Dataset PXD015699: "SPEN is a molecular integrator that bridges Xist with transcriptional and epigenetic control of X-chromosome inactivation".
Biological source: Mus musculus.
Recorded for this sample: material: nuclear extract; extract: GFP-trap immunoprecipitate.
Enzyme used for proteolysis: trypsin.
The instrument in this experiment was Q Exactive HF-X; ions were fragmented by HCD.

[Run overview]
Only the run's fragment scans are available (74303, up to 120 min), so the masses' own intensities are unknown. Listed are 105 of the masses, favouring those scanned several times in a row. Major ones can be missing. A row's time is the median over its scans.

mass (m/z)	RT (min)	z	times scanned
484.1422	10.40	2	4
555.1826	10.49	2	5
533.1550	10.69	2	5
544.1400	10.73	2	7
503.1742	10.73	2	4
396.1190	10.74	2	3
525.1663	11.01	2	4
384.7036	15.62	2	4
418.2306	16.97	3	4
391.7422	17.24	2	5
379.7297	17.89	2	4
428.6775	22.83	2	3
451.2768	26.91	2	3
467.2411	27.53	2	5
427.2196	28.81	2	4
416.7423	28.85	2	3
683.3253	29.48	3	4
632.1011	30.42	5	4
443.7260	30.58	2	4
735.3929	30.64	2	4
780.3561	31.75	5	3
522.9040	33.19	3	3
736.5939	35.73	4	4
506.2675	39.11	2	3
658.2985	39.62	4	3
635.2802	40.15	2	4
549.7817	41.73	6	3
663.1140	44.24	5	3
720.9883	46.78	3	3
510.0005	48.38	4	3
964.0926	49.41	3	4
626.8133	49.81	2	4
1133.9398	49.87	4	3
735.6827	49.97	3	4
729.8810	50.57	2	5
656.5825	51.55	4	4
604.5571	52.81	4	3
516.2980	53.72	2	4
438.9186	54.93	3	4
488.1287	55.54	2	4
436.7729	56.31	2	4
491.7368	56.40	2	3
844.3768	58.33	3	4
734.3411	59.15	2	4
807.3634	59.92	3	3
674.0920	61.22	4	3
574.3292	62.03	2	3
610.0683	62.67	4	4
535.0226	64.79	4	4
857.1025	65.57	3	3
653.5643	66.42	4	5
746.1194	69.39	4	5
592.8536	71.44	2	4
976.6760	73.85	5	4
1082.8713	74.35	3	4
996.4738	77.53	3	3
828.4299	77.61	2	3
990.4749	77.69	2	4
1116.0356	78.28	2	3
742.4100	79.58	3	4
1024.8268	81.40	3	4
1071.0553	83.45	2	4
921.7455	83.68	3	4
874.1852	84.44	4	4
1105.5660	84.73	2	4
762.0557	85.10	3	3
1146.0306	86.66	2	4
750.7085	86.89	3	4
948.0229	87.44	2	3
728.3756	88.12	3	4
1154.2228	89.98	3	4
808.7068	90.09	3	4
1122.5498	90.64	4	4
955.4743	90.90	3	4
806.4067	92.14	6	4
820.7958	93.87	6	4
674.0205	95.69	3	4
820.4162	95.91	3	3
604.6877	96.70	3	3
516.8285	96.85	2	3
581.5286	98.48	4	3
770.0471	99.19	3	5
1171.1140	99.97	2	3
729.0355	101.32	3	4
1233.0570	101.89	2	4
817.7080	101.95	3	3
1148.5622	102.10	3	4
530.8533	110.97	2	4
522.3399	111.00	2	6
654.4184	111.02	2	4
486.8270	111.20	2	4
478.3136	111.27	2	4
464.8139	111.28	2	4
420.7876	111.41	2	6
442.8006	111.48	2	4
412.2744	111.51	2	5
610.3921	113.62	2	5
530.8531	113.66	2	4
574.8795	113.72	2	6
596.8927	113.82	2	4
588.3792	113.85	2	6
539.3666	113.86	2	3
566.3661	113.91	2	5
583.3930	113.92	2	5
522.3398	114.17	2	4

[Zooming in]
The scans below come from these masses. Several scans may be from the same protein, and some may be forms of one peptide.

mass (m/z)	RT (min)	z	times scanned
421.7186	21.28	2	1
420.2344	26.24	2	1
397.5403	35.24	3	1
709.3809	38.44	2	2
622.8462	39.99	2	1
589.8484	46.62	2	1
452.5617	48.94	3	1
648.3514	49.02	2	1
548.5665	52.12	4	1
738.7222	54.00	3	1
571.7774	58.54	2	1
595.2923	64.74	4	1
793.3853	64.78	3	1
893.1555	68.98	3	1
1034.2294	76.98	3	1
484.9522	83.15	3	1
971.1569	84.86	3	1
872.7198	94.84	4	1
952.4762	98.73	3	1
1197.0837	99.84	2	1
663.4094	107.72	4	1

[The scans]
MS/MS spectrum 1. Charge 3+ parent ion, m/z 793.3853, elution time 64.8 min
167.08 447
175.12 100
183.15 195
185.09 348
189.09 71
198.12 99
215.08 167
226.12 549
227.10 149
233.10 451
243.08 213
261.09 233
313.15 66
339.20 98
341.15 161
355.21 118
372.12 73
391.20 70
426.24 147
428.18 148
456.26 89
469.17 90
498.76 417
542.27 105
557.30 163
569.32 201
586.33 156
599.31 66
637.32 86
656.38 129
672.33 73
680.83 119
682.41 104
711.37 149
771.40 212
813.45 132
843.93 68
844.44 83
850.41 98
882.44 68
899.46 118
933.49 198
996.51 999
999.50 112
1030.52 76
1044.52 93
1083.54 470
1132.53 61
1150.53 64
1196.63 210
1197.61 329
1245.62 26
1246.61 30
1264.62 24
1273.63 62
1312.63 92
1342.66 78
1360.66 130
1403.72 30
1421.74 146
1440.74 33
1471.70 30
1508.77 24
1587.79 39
Peaks accounted for: y1 +R (175.12); y5 (569.32); y7 +ML (813.45); y9 +GE (999.50); y11 +PT (1197.61); y11^2+ (599.31); y12 +D (1312.63); y13 +K (1440.74); y14 +F (1587.79); y15^2+ +V (843.93); b2 +ST (189.09); y10-NH3^2+ (542.27); y15^2+ M+1 (844.44)
Best candidate: STMDASVVFKDPTGEMLGTVHR (very strong)
From: Homologous recombination OB-fold protein (Hrob, Q32P12)

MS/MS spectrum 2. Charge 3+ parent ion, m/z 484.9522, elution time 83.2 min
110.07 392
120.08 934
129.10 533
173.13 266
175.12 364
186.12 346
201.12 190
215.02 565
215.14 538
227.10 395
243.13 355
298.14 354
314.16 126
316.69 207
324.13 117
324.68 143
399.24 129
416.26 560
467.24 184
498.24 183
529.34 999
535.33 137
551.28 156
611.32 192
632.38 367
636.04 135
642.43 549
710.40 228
Peaks accounted for: y1 +R (175.12); y3 +QL (416.26); y4 +L (529.34); y5 +L (642.43); b2 +LE (243.13); y3-NH3 (399.24); a2 (215.14); PEA internal (298.14)
Best candidate: LEPEAASLLLQLR (strong)
From: 3'-5' RNA helicase YTHDC2 (Ythdc2, B2RR83)

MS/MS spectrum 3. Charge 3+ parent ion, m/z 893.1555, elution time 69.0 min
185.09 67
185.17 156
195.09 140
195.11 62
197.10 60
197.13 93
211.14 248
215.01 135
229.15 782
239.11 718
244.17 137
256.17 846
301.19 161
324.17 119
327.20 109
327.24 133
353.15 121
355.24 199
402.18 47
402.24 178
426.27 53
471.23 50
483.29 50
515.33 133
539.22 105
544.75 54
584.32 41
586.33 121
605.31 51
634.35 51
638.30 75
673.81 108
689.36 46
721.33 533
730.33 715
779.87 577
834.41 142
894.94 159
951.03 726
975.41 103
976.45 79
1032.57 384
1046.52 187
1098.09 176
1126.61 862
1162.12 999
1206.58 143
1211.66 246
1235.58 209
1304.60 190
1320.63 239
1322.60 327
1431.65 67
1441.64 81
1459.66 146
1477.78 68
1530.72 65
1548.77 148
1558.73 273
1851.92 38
Peaks accounted for: y2 +PK (244.17); y3 +G (301.19); y4 +T (402.24); y5 +L (515.33); y17^2+ (951.03); y18^2+ +Y (1032.57); y19^2+ +M (1098.09); y20^2+ +G (1126.61); y21^2+ +A (1162.12); y22^2+ +V (1211.66); b3 +AAL (256.17); b4 +V (355.24); b5 +A (426.27); b6 +G (483.29); a4 (327.24); NLV internal (327.20)
Best candidate: AALVAGMYPNLVHVDRENVILTGPK (strong)
From: 3'-5' RNA helicase YTHDC2 (Ythdc2, B2RR83)
Probable second peptide in the scan: THNGESVSYLFSHVPL (2+), giving y2 (229.15); b2 (239.11); b11 (1235.58); b12 (1322.60); b13 (1459.66); y14 (1548.77); b14 (1558.73)

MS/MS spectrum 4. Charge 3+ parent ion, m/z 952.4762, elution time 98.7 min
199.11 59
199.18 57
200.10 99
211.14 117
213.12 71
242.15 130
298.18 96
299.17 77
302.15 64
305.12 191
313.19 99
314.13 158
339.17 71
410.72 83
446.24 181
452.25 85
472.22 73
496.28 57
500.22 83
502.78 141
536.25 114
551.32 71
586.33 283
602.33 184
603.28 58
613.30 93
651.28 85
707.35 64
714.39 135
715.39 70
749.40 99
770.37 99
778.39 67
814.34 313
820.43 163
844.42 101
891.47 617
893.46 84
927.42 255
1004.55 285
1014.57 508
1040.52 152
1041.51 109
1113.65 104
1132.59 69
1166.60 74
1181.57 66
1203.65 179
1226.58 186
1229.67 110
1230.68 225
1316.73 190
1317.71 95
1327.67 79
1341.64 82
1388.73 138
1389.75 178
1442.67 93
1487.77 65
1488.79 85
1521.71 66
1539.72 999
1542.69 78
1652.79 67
Peaks accounted for: y4 (536.25); y5 +D (651.28); y6 +Y (814.34); y7 +I (927.42); y8 +L (1040.52); y9 +W (1226.58); y11 +TD (1442.67); y12 +P (1539.72); y12^2+ (770.37); y13 +L (1652.79); b2 +IP (211.14); b8 (749.40); b9 +A (820.43); b10 +A (891.47); b11 +I (1004.55); b12 +Q (1132.59); b13 +A (1203.65); b14 +L (1316.73); y12-H2O (1521.71); PT internal (199.11); QA internal (200.10); IQ internal (242.15); AIQ internal (313.19); PTD internal (314.13); PTDW internal (500.22); PTDWL internal (613.30)
Best candidate: IPPANGQAAAIQALPTDWLIYDEMTR (strong)
From: 3'-5' RNA helicase YTHDC2 (Ythdc2, B2RR83)

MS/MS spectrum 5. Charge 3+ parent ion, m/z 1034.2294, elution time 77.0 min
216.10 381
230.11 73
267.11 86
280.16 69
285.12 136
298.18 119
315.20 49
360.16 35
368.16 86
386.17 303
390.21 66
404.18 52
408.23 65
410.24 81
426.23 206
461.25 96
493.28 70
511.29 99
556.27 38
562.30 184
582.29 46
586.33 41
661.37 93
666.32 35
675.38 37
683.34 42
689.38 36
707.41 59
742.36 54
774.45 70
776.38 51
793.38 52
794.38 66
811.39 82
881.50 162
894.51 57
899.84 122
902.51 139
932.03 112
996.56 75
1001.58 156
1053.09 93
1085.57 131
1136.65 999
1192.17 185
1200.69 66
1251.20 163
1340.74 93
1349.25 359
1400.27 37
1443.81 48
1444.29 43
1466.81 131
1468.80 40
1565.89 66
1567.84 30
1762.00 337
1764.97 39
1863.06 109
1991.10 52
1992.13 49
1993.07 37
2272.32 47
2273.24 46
Peaks accounted for: y3 +TNR (390.21); y4 +A (461.25); y5 +T (562.30); y6 +V (661.37); y7 +L (774.45); y8 +Q (902.51); y9 +V (1001.58); y13 (1466.81); y14 +V (1565.89); y16 +PV (1762.00); y16^2+ (881.50); y17 +T (1863.06); y17^2+ (932.03); y18 +Q (1991.10); y21^2+ +PAL (1136.65); y22^2+ +Q (1200.69); y23^2+ +T (1251.20); y25^2+ +PV (1349.25); b2 +NT (216.10); b4 +ST (404.18); y22-NH3^2+ (1192.17); y25-NH3^2+ (1340.74); b3-H2O (285.12); b4-H2O (386.17); b6-H2O (582.29); b7-H2O (683.34); b8-H2O (811.39); TQ internal (230.11); TPV-H2O internal (280.16); TPV internal (298.18); QPAL internal (410.24); PVTQ internal (426.23); PALQT internal (511.29)
Best candidate: NTSTPVTQPALQTPVVTNHLVQLVTATNR (very strong)
From: Homologous recombination OB-fold protein (Hrob, Q32P12)

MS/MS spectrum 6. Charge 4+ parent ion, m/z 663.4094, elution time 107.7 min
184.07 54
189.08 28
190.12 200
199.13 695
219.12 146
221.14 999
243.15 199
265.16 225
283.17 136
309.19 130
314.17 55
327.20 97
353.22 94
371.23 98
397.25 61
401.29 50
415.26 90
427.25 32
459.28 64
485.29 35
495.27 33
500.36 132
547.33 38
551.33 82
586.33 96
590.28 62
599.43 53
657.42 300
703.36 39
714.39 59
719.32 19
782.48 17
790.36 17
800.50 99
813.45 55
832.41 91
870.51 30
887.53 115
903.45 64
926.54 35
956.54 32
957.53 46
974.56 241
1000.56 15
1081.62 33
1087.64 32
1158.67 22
Peaks accounted for: y3 +LLR (401.29)
Best candidate: LASLNQILDPWVYLLLRKILLR (weak)
From: Prostaglandin E2 receptor EP3 subtype (Ptger3, P30557), if the peptide is right
Probable second peptide in the scan: FEAEILEAISSNSVVIIR (3+), giving y4 (500.36); b5 (590.28); y5 (599.43); b6 (703.36); y7 (800.50); b7 (832.41); y8 (887.53); b8 (903.45); y9 (974.56); y10 (1087.64)

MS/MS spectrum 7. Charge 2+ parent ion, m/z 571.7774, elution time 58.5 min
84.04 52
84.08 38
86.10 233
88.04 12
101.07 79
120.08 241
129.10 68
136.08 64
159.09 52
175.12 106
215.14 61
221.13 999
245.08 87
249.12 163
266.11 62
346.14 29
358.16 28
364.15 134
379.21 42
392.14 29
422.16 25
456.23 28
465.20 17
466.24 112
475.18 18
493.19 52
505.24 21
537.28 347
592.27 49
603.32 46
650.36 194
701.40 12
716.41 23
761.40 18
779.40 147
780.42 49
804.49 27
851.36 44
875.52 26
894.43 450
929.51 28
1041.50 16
Peaks accounted for: y1 +R (175.12); y3 +GF (379.21); y4 +S (466.24); y5 +A (537.28); y6 +I (650.36); y7 +E (779.40); y8 +D (894.43); y9 +F (1041.50); b2 +TF (249.12); b3 +D (364.15); b4 +E (493.19); y7-H2O (761.40); b3-H2O (346.14); b4-H2O (475.18); a2 (221.13); a4 (465.20); DE internal (245.08); DEI internal (358.16); FDE internal (392.14); imm E-H2O (84.04); imm L/I (86.10); imm D (88.04); imm F (120.08)
Best candidate: TFDEIASGFR (very strong)
From: Solute carrier family 2, facilitated glucose transporter member 1 (Slc2a1, P17809)

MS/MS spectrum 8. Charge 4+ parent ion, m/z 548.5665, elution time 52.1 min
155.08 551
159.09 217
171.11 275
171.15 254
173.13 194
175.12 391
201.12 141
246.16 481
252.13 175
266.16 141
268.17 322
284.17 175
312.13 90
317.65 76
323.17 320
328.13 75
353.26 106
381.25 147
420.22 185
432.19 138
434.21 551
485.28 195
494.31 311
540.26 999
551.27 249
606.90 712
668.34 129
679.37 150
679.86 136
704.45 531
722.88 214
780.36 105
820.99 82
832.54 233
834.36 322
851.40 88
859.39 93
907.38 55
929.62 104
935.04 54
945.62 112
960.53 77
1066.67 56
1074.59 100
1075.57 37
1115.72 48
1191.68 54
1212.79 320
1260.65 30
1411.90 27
Peaks accounted for: y2 +HK (284.17); y4 +PL (494.31); y6 +PL (704.45); y7 +K (832.54); y8 +I (945.62); y10 +GL (1115.72); y11 +P (1212.79); y11^2+ (606.90); y13 +AQ (1411.90); y15^2+ +TQ (820.99); y17^2+ +PM (935.04); b2 +GP (155.08); b3 +P (252.13); b4 +A (323.17); b5 +P (420.22); b6 +M (551.27); b8 +TQ (780.36); b9 +A (851.40); GL internal (171.11); PGL internal (268.17); PGLI internal (381.25); MTQA internal (432.19)
Best candidate: GPPAPMTQAQPGLIKPLPLHK (very strong)
From: Integrator complex subunit 6 (Ints6, Q6PCM2)

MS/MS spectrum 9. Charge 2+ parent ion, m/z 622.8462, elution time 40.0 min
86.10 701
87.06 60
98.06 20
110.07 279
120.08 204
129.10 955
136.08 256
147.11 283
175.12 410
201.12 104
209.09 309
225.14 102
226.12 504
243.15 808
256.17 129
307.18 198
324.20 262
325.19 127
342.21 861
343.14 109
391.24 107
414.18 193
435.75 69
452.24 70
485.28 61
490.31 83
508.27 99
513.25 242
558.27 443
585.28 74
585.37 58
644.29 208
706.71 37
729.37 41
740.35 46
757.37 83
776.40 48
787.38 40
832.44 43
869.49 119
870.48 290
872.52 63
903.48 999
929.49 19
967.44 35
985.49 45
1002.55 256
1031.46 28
Peaks accounted for: y1 +K (147.11); y3 +MI (391.24); y4 +V (490.31); y8 (903.48); y8^2+ (452.24); y9 +V (1002.55); b2 +NK (243.15); b3 +V (342.21); y1-H2O (129.10); b2-H2O (225.14); b2-NH3 (226.12); b3-H2O (324.20); b3-NH3 (325.19); a1 (87.06); PNM internal (343.14); PNMA internal (414.18); PNMAV internal (513.25); PNMAVM internal (644.29); imm L/I (86.10)
Best candidate: NKVPNMAVMIK (very strong)
From: Homologous recombination OB-fold protein (Hrob, Q32P12)

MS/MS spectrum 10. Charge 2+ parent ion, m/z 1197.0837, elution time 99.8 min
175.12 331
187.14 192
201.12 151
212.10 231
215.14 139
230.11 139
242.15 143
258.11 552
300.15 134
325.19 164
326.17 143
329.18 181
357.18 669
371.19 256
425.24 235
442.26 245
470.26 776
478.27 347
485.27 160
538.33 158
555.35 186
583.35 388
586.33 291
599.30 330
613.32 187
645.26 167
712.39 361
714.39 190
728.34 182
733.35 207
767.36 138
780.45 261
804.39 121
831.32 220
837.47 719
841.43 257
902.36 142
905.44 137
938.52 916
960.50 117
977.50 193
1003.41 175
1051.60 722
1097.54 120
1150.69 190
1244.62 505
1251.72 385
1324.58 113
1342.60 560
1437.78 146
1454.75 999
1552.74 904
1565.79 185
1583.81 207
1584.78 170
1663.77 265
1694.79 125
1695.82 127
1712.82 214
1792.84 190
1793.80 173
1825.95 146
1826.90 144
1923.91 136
Peaks accounted for: y4 (478.27); y5 +S(+79.97) (645.26); y7 +GE (831.32); y8 +A (902.36); y9 +T (1003.41); y12 +PLE (1342.60); y13^2+ +L (728.34); y14 +P (1552.74); y17 +LEE (1923.91); b3 +GAE (258.11); b4 +V (357.18); b5 +L (470.26); b6 +L (583.35); b7 +E (712.39); b8 +E (841.43); y7-H3PO4 (733.35); y8-H3PO4 (804.39); y9-H3PO4 (905.44); y12-H3PO4 (1244.62); y12-H2O (1324.58); y14-H3PO4 (1454.75); y15-H3PO4 (1583.81); y15-H2O (1663.77); y16-NH3 (1793.80); a3 (230.11); a4 (329.18); a5 (442.26); a6 (555.35)
Best candidate: GAEVLLEEPLPLETAGES(+79.97)PSFK (very strong)
From: Zinc finger protein 263 (Znf263, Q8CF60)

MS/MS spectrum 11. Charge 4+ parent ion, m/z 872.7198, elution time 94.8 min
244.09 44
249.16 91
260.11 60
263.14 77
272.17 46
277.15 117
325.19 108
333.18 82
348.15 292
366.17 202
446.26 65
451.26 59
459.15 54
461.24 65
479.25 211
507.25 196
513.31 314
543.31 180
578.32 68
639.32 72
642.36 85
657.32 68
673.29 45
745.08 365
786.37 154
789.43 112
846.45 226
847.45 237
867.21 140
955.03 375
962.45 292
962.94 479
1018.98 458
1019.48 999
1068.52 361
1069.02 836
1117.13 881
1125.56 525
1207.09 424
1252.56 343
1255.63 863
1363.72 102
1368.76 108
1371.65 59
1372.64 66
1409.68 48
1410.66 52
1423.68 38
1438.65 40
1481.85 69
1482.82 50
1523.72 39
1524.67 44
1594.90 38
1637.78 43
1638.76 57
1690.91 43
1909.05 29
Peaks accounted for: y3 +GEK (333.18); y4 +L (446.26); y5 +P (543.31); y11 (1368.76); y12 +L (1481.85); y16 (1909.05); y16^2+ (955.03); y19^2+ +PQV (1117.13); y19^3+ (745.08); b9^2+ (507.25); b11 +LE (1255.63); PQV internal (325.19)
Best candidate: VQISRDGQELEPQVGEQLLQLWERLPLGEK (strong)
From: 3'-5' RNA helicase YTHDC2 (Ythdc2, B2RR83)
Probable second peptide in the scan: TTYLVLDEADRMLDMGFEPQIR (3+), giving b3 (366.17); b4 (479.25); y4 (513.31); b5 (578.32); y5 (642.36); y6 (789.43); y7 (846.45)

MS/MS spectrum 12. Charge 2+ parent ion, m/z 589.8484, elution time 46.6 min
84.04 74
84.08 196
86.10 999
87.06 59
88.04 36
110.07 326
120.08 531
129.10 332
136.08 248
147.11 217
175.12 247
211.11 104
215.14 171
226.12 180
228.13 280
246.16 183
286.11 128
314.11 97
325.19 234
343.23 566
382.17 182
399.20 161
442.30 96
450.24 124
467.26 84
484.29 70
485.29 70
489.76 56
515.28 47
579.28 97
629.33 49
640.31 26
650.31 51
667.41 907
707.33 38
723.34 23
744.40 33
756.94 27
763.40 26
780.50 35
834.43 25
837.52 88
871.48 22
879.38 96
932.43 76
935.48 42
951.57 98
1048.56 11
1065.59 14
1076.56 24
Peaks accounted for: y1 +K (147.11); y3 +PV (343.23); y4 +V (442.30); y6 +PQ (667.41); y7 +I (780.50); y8 +G (837.52); y9 +N (951.57); b2 +LN (228.13); b4 +NG (399.20); y1-H2O (129.10); b2-NH3 (211.11); b4-NH3 (382.17); PQ internal (226.12); NNG internal (286.11); PQV internal (325.19); imm Q-NH3 (84.04); imm K-NH3 (84.08); imm L/I (86.10); imm N (87.06)
Best candidate: LNNGIPQVPVK (very strong)
From: 3'-5' RNA helicase YTHDC2 (Ythdc2, B2RR83)

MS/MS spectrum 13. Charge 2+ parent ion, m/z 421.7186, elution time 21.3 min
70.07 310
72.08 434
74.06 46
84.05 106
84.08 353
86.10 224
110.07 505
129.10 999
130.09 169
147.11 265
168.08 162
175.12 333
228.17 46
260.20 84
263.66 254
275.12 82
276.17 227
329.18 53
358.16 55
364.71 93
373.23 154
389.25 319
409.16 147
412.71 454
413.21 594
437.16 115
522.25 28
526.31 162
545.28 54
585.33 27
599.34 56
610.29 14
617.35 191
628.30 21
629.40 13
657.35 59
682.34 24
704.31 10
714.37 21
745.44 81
Peaks accounted for: y1 +R (175.12); y2 +T (276.17); y3 +L (389.25); y4 +H (526.31); y4^2+ (263.66); y5 +M (657.35); y5^2+ (329.18); y6 +G (714.37); b2-H2O (168.08); b4-NH3 (437.16); p-H2O^2+ (412.71); p-NH3^2+ (413.21); imm T (74.06); imm Q-NH3 (84.05); imm L/I (86.10); imm H (110.07)
Best candidate: QGMHLTR (very strong)
From: Zinc finger protein 263 (Znf263, Q8CF60)

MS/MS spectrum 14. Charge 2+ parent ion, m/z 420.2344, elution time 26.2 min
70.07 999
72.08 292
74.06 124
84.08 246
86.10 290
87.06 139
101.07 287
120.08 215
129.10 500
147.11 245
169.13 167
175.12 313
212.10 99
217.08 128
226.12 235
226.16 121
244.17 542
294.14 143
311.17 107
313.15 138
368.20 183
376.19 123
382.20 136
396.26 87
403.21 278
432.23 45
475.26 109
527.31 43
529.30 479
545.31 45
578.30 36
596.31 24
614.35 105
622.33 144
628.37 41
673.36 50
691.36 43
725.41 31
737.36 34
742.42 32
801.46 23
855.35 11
Peaks accounted for: y1 +K (147.11); y5 (529.30); y6 +V (628.37); b2 +NP (212.10); b3 +V (311.17); y1-H2O (129.10); b3-NH3 (294.14); a1 (87.06); imm P (70.07); imm V (72.08); imm K-NH3 (84.08)
Best candidate: NPVPGVEK (strong)
From: Zinc finger protein 263 (Znf263, Q8CF60)

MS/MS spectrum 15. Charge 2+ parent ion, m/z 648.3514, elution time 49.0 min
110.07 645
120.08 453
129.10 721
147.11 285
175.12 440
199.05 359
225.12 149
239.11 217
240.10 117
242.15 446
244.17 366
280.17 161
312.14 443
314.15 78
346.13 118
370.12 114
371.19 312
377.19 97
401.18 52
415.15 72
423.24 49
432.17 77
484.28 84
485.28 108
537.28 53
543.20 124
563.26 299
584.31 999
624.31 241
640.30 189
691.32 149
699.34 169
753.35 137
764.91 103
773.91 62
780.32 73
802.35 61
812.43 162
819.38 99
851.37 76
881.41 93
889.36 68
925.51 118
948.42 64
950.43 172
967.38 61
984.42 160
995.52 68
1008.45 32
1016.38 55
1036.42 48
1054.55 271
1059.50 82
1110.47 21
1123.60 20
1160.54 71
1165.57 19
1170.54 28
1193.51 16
Peaks accounted for: y1 +R (175.12); y5 (584.31); y6 +D (699.34); y7 +L (812.43); y8 +L (925.51); y9 +E (1054.55); b2 +LQ (242.15); b3 +E (371.19); b4 +L (484.28); b2-NH3 (225.12)
Best candidate: LQELLDPSPQR (very strong)
From: Zinc finger protein 263 (Znf263, Q8CF60)

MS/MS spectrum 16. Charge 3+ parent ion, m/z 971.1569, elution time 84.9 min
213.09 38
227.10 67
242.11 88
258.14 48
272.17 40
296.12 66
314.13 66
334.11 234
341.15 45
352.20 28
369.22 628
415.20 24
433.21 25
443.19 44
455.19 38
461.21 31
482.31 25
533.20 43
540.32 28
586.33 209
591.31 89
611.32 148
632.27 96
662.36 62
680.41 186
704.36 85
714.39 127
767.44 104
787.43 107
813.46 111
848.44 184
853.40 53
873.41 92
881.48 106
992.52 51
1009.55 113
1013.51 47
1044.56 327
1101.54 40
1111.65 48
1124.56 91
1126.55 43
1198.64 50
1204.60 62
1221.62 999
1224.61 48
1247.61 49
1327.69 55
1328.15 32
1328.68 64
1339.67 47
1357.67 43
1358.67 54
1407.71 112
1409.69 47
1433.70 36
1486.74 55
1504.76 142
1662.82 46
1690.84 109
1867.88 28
Peaks accounted for: y2 +PR (272.17); y3 +P (369.22); y4 +L (482.31); y6 +PT (680.41); y7 +S (767.44); y8 +N (881.48); y9 +Q (1009.55); y10 +D (1124.56); y11 +P (1221.62); y11^2+ (611.32); y12 +W (1407.71); y12^2+ (704.36); b3 +TGV (258.14); b7 (662.36); b8 +W (848.44); b10 +PV (1044.56); b14 (1504.76); b15 +W (1690.84); y3-NH3 (352.20); y9-NH3 (992.52); y11-NH3 (1204.60); b13-H2O (1339.67); b14-H2O (1486.74); PD internal (213.09); PE internal (227.10); PES-H2O internal (296.12); PES internal (314.13); PDQ internal (341.15); PDQN internal (455.19); PESF internal (461.21); PIGHW internal (591.31)
Best candidate: TGVPIGHWPVPESFWPDQNSPTLPPR (very strong)
From: Integrator complex subunit 6 (Ints6, Q6PCM2)

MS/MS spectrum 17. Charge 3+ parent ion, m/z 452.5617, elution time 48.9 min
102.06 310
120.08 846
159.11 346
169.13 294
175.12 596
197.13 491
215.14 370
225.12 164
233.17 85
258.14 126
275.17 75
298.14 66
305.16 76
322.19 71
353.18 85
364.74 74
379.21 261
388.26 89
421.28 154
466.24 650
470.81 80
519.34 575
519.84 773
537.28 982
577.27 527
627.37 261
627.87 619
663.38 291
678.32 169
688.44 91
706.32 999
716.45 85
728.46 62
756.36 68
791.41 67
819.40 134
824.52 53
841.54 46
Against scan 7, the neutral mass is about 213.12 Da heavier. The peaks in common include scan 7's y1, y3, y4 and y5. Moved by the same mass: that scan's b3 to 577.27 (b5 here), b4 to 706.32 (b6 here).
Peaks accounted for: y1 +R (175.12); y2 +F (322.19); y3 +G (379.21); y4 +S (466.24); y5 +A (537.28); b5 (577.27); b6 +E (706.32); b7 +I (819.40); y2-NH3 (305.16); a6 (678.32); imm E (102.06); imm F (120.08)
Best candidate: GRTFDEIASGFR (very strong)
From: Solute carrier family 2, facilitated glucose transporter member 1 (Slc2a1, P17809)

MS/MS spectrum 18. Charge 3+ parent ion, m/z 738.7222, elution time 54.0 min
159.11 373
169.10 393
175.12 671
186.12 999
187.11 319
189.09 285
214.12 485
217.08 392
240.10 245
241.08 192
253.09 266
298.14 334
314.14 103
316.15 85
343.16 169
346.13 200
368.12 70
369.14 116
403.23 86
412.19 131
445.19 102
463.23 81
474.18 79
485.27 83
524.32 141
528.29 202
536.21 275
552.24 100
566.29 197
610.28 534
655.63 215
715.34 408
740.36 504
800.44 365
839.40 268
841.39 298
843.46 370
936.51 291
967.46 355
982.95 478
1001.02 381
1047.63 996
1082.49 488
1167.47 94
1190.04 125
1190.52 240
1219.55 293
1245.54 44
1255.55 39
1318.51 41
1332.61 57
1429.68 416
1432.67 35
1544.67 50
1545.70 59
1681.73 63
Peaks accounted for: y1 +R (175.12); y5 (528.29); y10 (1047.63); y10^2+ (524.32); y16^2+ (843.46); y18^2+ +SV (936.51); y19^2+ +E (1001.02); b2 +NV (214.12); b3 +E (343.16); a2 (186.12); PESTH internal (552.24)
Best candidate: NVESVSPESTHPPVLLPGQAR (strong)
From: Zinc finger protein 263 (Znf263, Q8CF60)
Probable second peptide in the scan: VSEEQGQDNPADHDPIHDQSWYLDR (4+), giving b2 (187.11); b3 (316.15); y3 (403.23); b4 (445.19); y4 (566.29); y6 (839.40); y7 (967.46); y8 (1082.49); y9 (1219.55); y11 (1429.68)

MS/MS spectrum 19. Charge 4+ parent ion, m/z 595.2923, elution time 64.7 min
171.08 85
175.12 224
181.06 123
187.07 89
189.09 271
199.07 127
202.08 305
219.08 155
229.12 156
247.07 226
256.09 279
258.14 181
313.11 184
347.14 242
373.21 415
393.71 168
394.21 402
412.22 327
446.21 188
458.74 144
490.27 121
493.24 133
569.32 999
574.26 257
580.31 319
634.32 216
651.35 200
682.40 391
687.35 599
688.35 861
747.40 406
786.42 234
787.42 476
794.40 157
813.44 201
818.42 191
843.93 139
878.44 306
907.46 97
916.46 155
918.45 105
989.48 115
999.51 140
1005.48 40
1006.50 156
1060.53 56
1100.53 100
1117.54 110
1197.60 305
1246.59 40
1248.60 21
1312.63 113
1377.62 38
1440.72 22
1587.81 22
The same neutral mass as scan 1, at another charge and at about the same time. The peaks in common include that scan's y5, y7, y9, y11, y12, y13, y14 and y15^2+.
Peaks accounted for: y1 +R (175.12); y5 (569.32); y6 +L (682.40); y7 +M (813.44); y9 +GE (999.51); y11 +PT (1197.60); y12 +D (1312.63); y13 +K (1440.72); y14 +F (1587.81); y14^2+ (794.40); y15^2+ +V (843.93); b2 +ST (189.09); b2-H2O (171.08); ASV internal (258.14); VFKD internal (490.27)
Best candidate: STMDASVVFKDPTGEMLGTVHR (very strong)
From: Homologous recombination OB-fold protein (Hrob, Q32P12)
Probable second peptide in the scan: SPQVPAAQQMLNFPEK (3+), giving y3 (373.21); b4 (412.22); b6 (580.31); y5 (634.32); b7 (651.35); y6 (747.40); y7 (878.44); b9 (907.46); y8 (1006.50)

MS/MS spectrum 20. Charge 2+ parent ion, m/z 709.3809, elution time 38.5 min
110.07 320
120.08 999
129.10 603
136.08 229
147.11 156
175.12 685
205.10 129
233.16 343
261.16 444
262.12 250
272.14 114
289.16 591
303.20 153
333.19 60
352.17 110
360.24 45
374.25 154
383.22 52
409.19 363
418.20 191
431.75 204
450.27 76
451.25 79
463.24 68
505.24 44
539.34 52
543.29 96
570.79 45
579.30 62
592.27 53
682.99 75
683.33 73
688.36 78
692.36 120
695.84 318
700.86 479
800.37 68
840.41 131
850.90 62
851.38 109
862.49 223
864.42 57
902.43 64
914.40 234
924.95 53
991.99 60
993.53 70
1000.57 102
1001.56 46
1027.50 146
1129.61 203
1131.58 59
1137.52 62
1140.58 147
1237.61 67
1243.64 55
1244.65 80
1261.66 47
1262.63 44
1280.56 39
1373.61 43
Peaks accounted for: y1 +R (175.12); y2 +N (289.16); y3 +E (418.20); y9^2+ (579.30); b2 +FL (261.16); b3 +L (374.25); b9 (1129.61); b10 +N (1243.64); y2-NH3 (272.14); y6-NH3 (800.37); y7-NH3 (914.40); y8-NH3 (1027.50); y9-NH3 (1140.58); y9-NH3^2+ (570.79); a2 (233.16); p-NH3^2+ (700.86); imm F (120.08); b10 M+1 (1244.65)
Best candidate: FLLINRNEENR (very strong)
From: Solute carrier family 2, facilitated glucose transporter member 1 (Slc2a1, P17809)

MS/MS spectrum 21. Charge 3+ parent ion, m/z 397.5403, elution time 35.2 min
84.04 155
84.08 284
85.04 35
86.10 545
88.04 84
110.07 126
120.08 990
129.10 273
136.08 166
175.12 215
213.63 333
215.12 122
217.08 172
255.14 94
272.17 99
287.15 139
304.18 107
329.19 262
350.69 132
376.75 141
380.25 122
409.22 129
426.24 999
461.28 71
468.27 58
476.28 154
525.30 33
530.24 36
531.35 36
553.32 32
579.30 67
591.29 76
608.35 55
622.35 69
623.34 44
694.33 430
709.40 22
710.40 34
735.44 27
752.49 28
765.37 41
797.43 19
Peaks accounted for: y1 +R (175.12); y2 +P (272.17); y3 +G (329.19); y4 +P (426.24); y4^2+ (213.63); b2 +FR (304.18); b4 +FQ (579.30); b5 +D (694.33); b6 +A (765.37); y2-NH3 (255.14); y4-NH3 (409.22); b2-NH3 (287.15); imm Q-NH3 (84.04); imm D (88.04); imm F (120.08)
Best candidate: FRFQDAPGPR (very strong)
From: Zinc finger protein 263 (Znf263, Q8CF60)

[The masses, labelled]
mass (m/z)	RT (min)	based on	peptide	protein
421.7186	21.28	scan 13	QGMHLTR	Znf263
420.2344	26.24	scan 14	NPVPGVEK	Znf263
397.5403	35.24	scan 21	FRFQDAPGPR	Znf263
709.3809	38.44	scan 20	FLLINRNEENR	Slc2a1
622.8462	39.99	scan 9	NKVPNMAVMIK	Hrob
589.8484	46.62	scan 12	LNNGIPQVPVK	Ythdc2
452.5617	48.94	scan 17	GRTFDEIASGFR	Slc2a1
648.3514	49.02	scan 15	LQELLDPSPQR	Znf263
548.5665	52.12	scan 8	GPPAPMTQAQPGLIKPLPLHK	Ints6
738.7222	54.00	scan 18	NVESVSPESTHPPVLLPGQAR	Znf263
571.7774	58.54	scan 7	TFDEIASGFR	Slc2a1
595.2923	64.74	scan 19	STMDASVVFKDPTGEMLGTVHR	Hrob
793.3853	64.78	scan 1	STMDASVVFKDPTGEMLGTVHR	Hrob
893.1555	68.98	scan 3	AALVAGMYPNLVHVDRENVILTGPK	Ythdc2
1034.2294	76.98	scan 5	NTSTPVTQPALQTPVVTNHLVQLVTATNR	Hrob
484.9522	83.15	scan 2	LEPEAASLLLQLR	Ythdc2
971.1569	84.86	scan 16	TGVPIGHWPVPESFWPDQNSPTLPPR	Ints6
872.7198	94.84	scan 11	VQISRDGQELEPQVGEQLLQLWERLPLGEK	Ythdc2
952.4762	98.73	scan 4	IPPANGQAAAIQALPTDWLIYDEMTR	Ythdc2
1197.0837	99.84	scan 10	GAEVLLEEPLPLETAGES(+79.97)PSFK	Znf263
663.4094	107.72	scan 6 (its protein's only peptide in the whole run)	LASLNQILDPWVYLLLRKILLR (uncertain)	Ptger3, if the peptide is right (rests on one peptide)

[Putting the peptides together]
- Scans 1, 5, 9 and 19: 3 peptides of Homologous recombination OB-fold protein (Hrob, Q32P12). These scans cover residues 319-347, 458-468 and 473-494 of its 615 residues.
- Scans 2, 3, 4, 11 and 12: 5 peptides of 3'-5' RNA helicase YTHDC2 (Ythdc2, B2RR83). These scans cover residues 185-195, 988-1012, 1032-1057, 1130-1142 and 1412-1441 of its 1445 residues.
- Scans 7, 17 and 20: 3 peptides of Solute carrier family 2, facilitated glucose transporter member 1 (Slc2a1, P17809). These scans cover residues 213-223 and 457-468 of its 492 residues.
- Scans 8 and 16: 2 peptides of Integrator complex subunit 6 (Ints6, Q6PCM2). These scans cover residues 276-301 and 680-700 of its 883 residues.
- Scans 10, 13, 14, 15, 18 and 21: 6 peptides of Zinc finger protein 263 (Znf263, Q8CF60). These scans cover residues 49-58, 138-159, 173-183, 293-300, 307-327 and 583-589 of its 680 residues.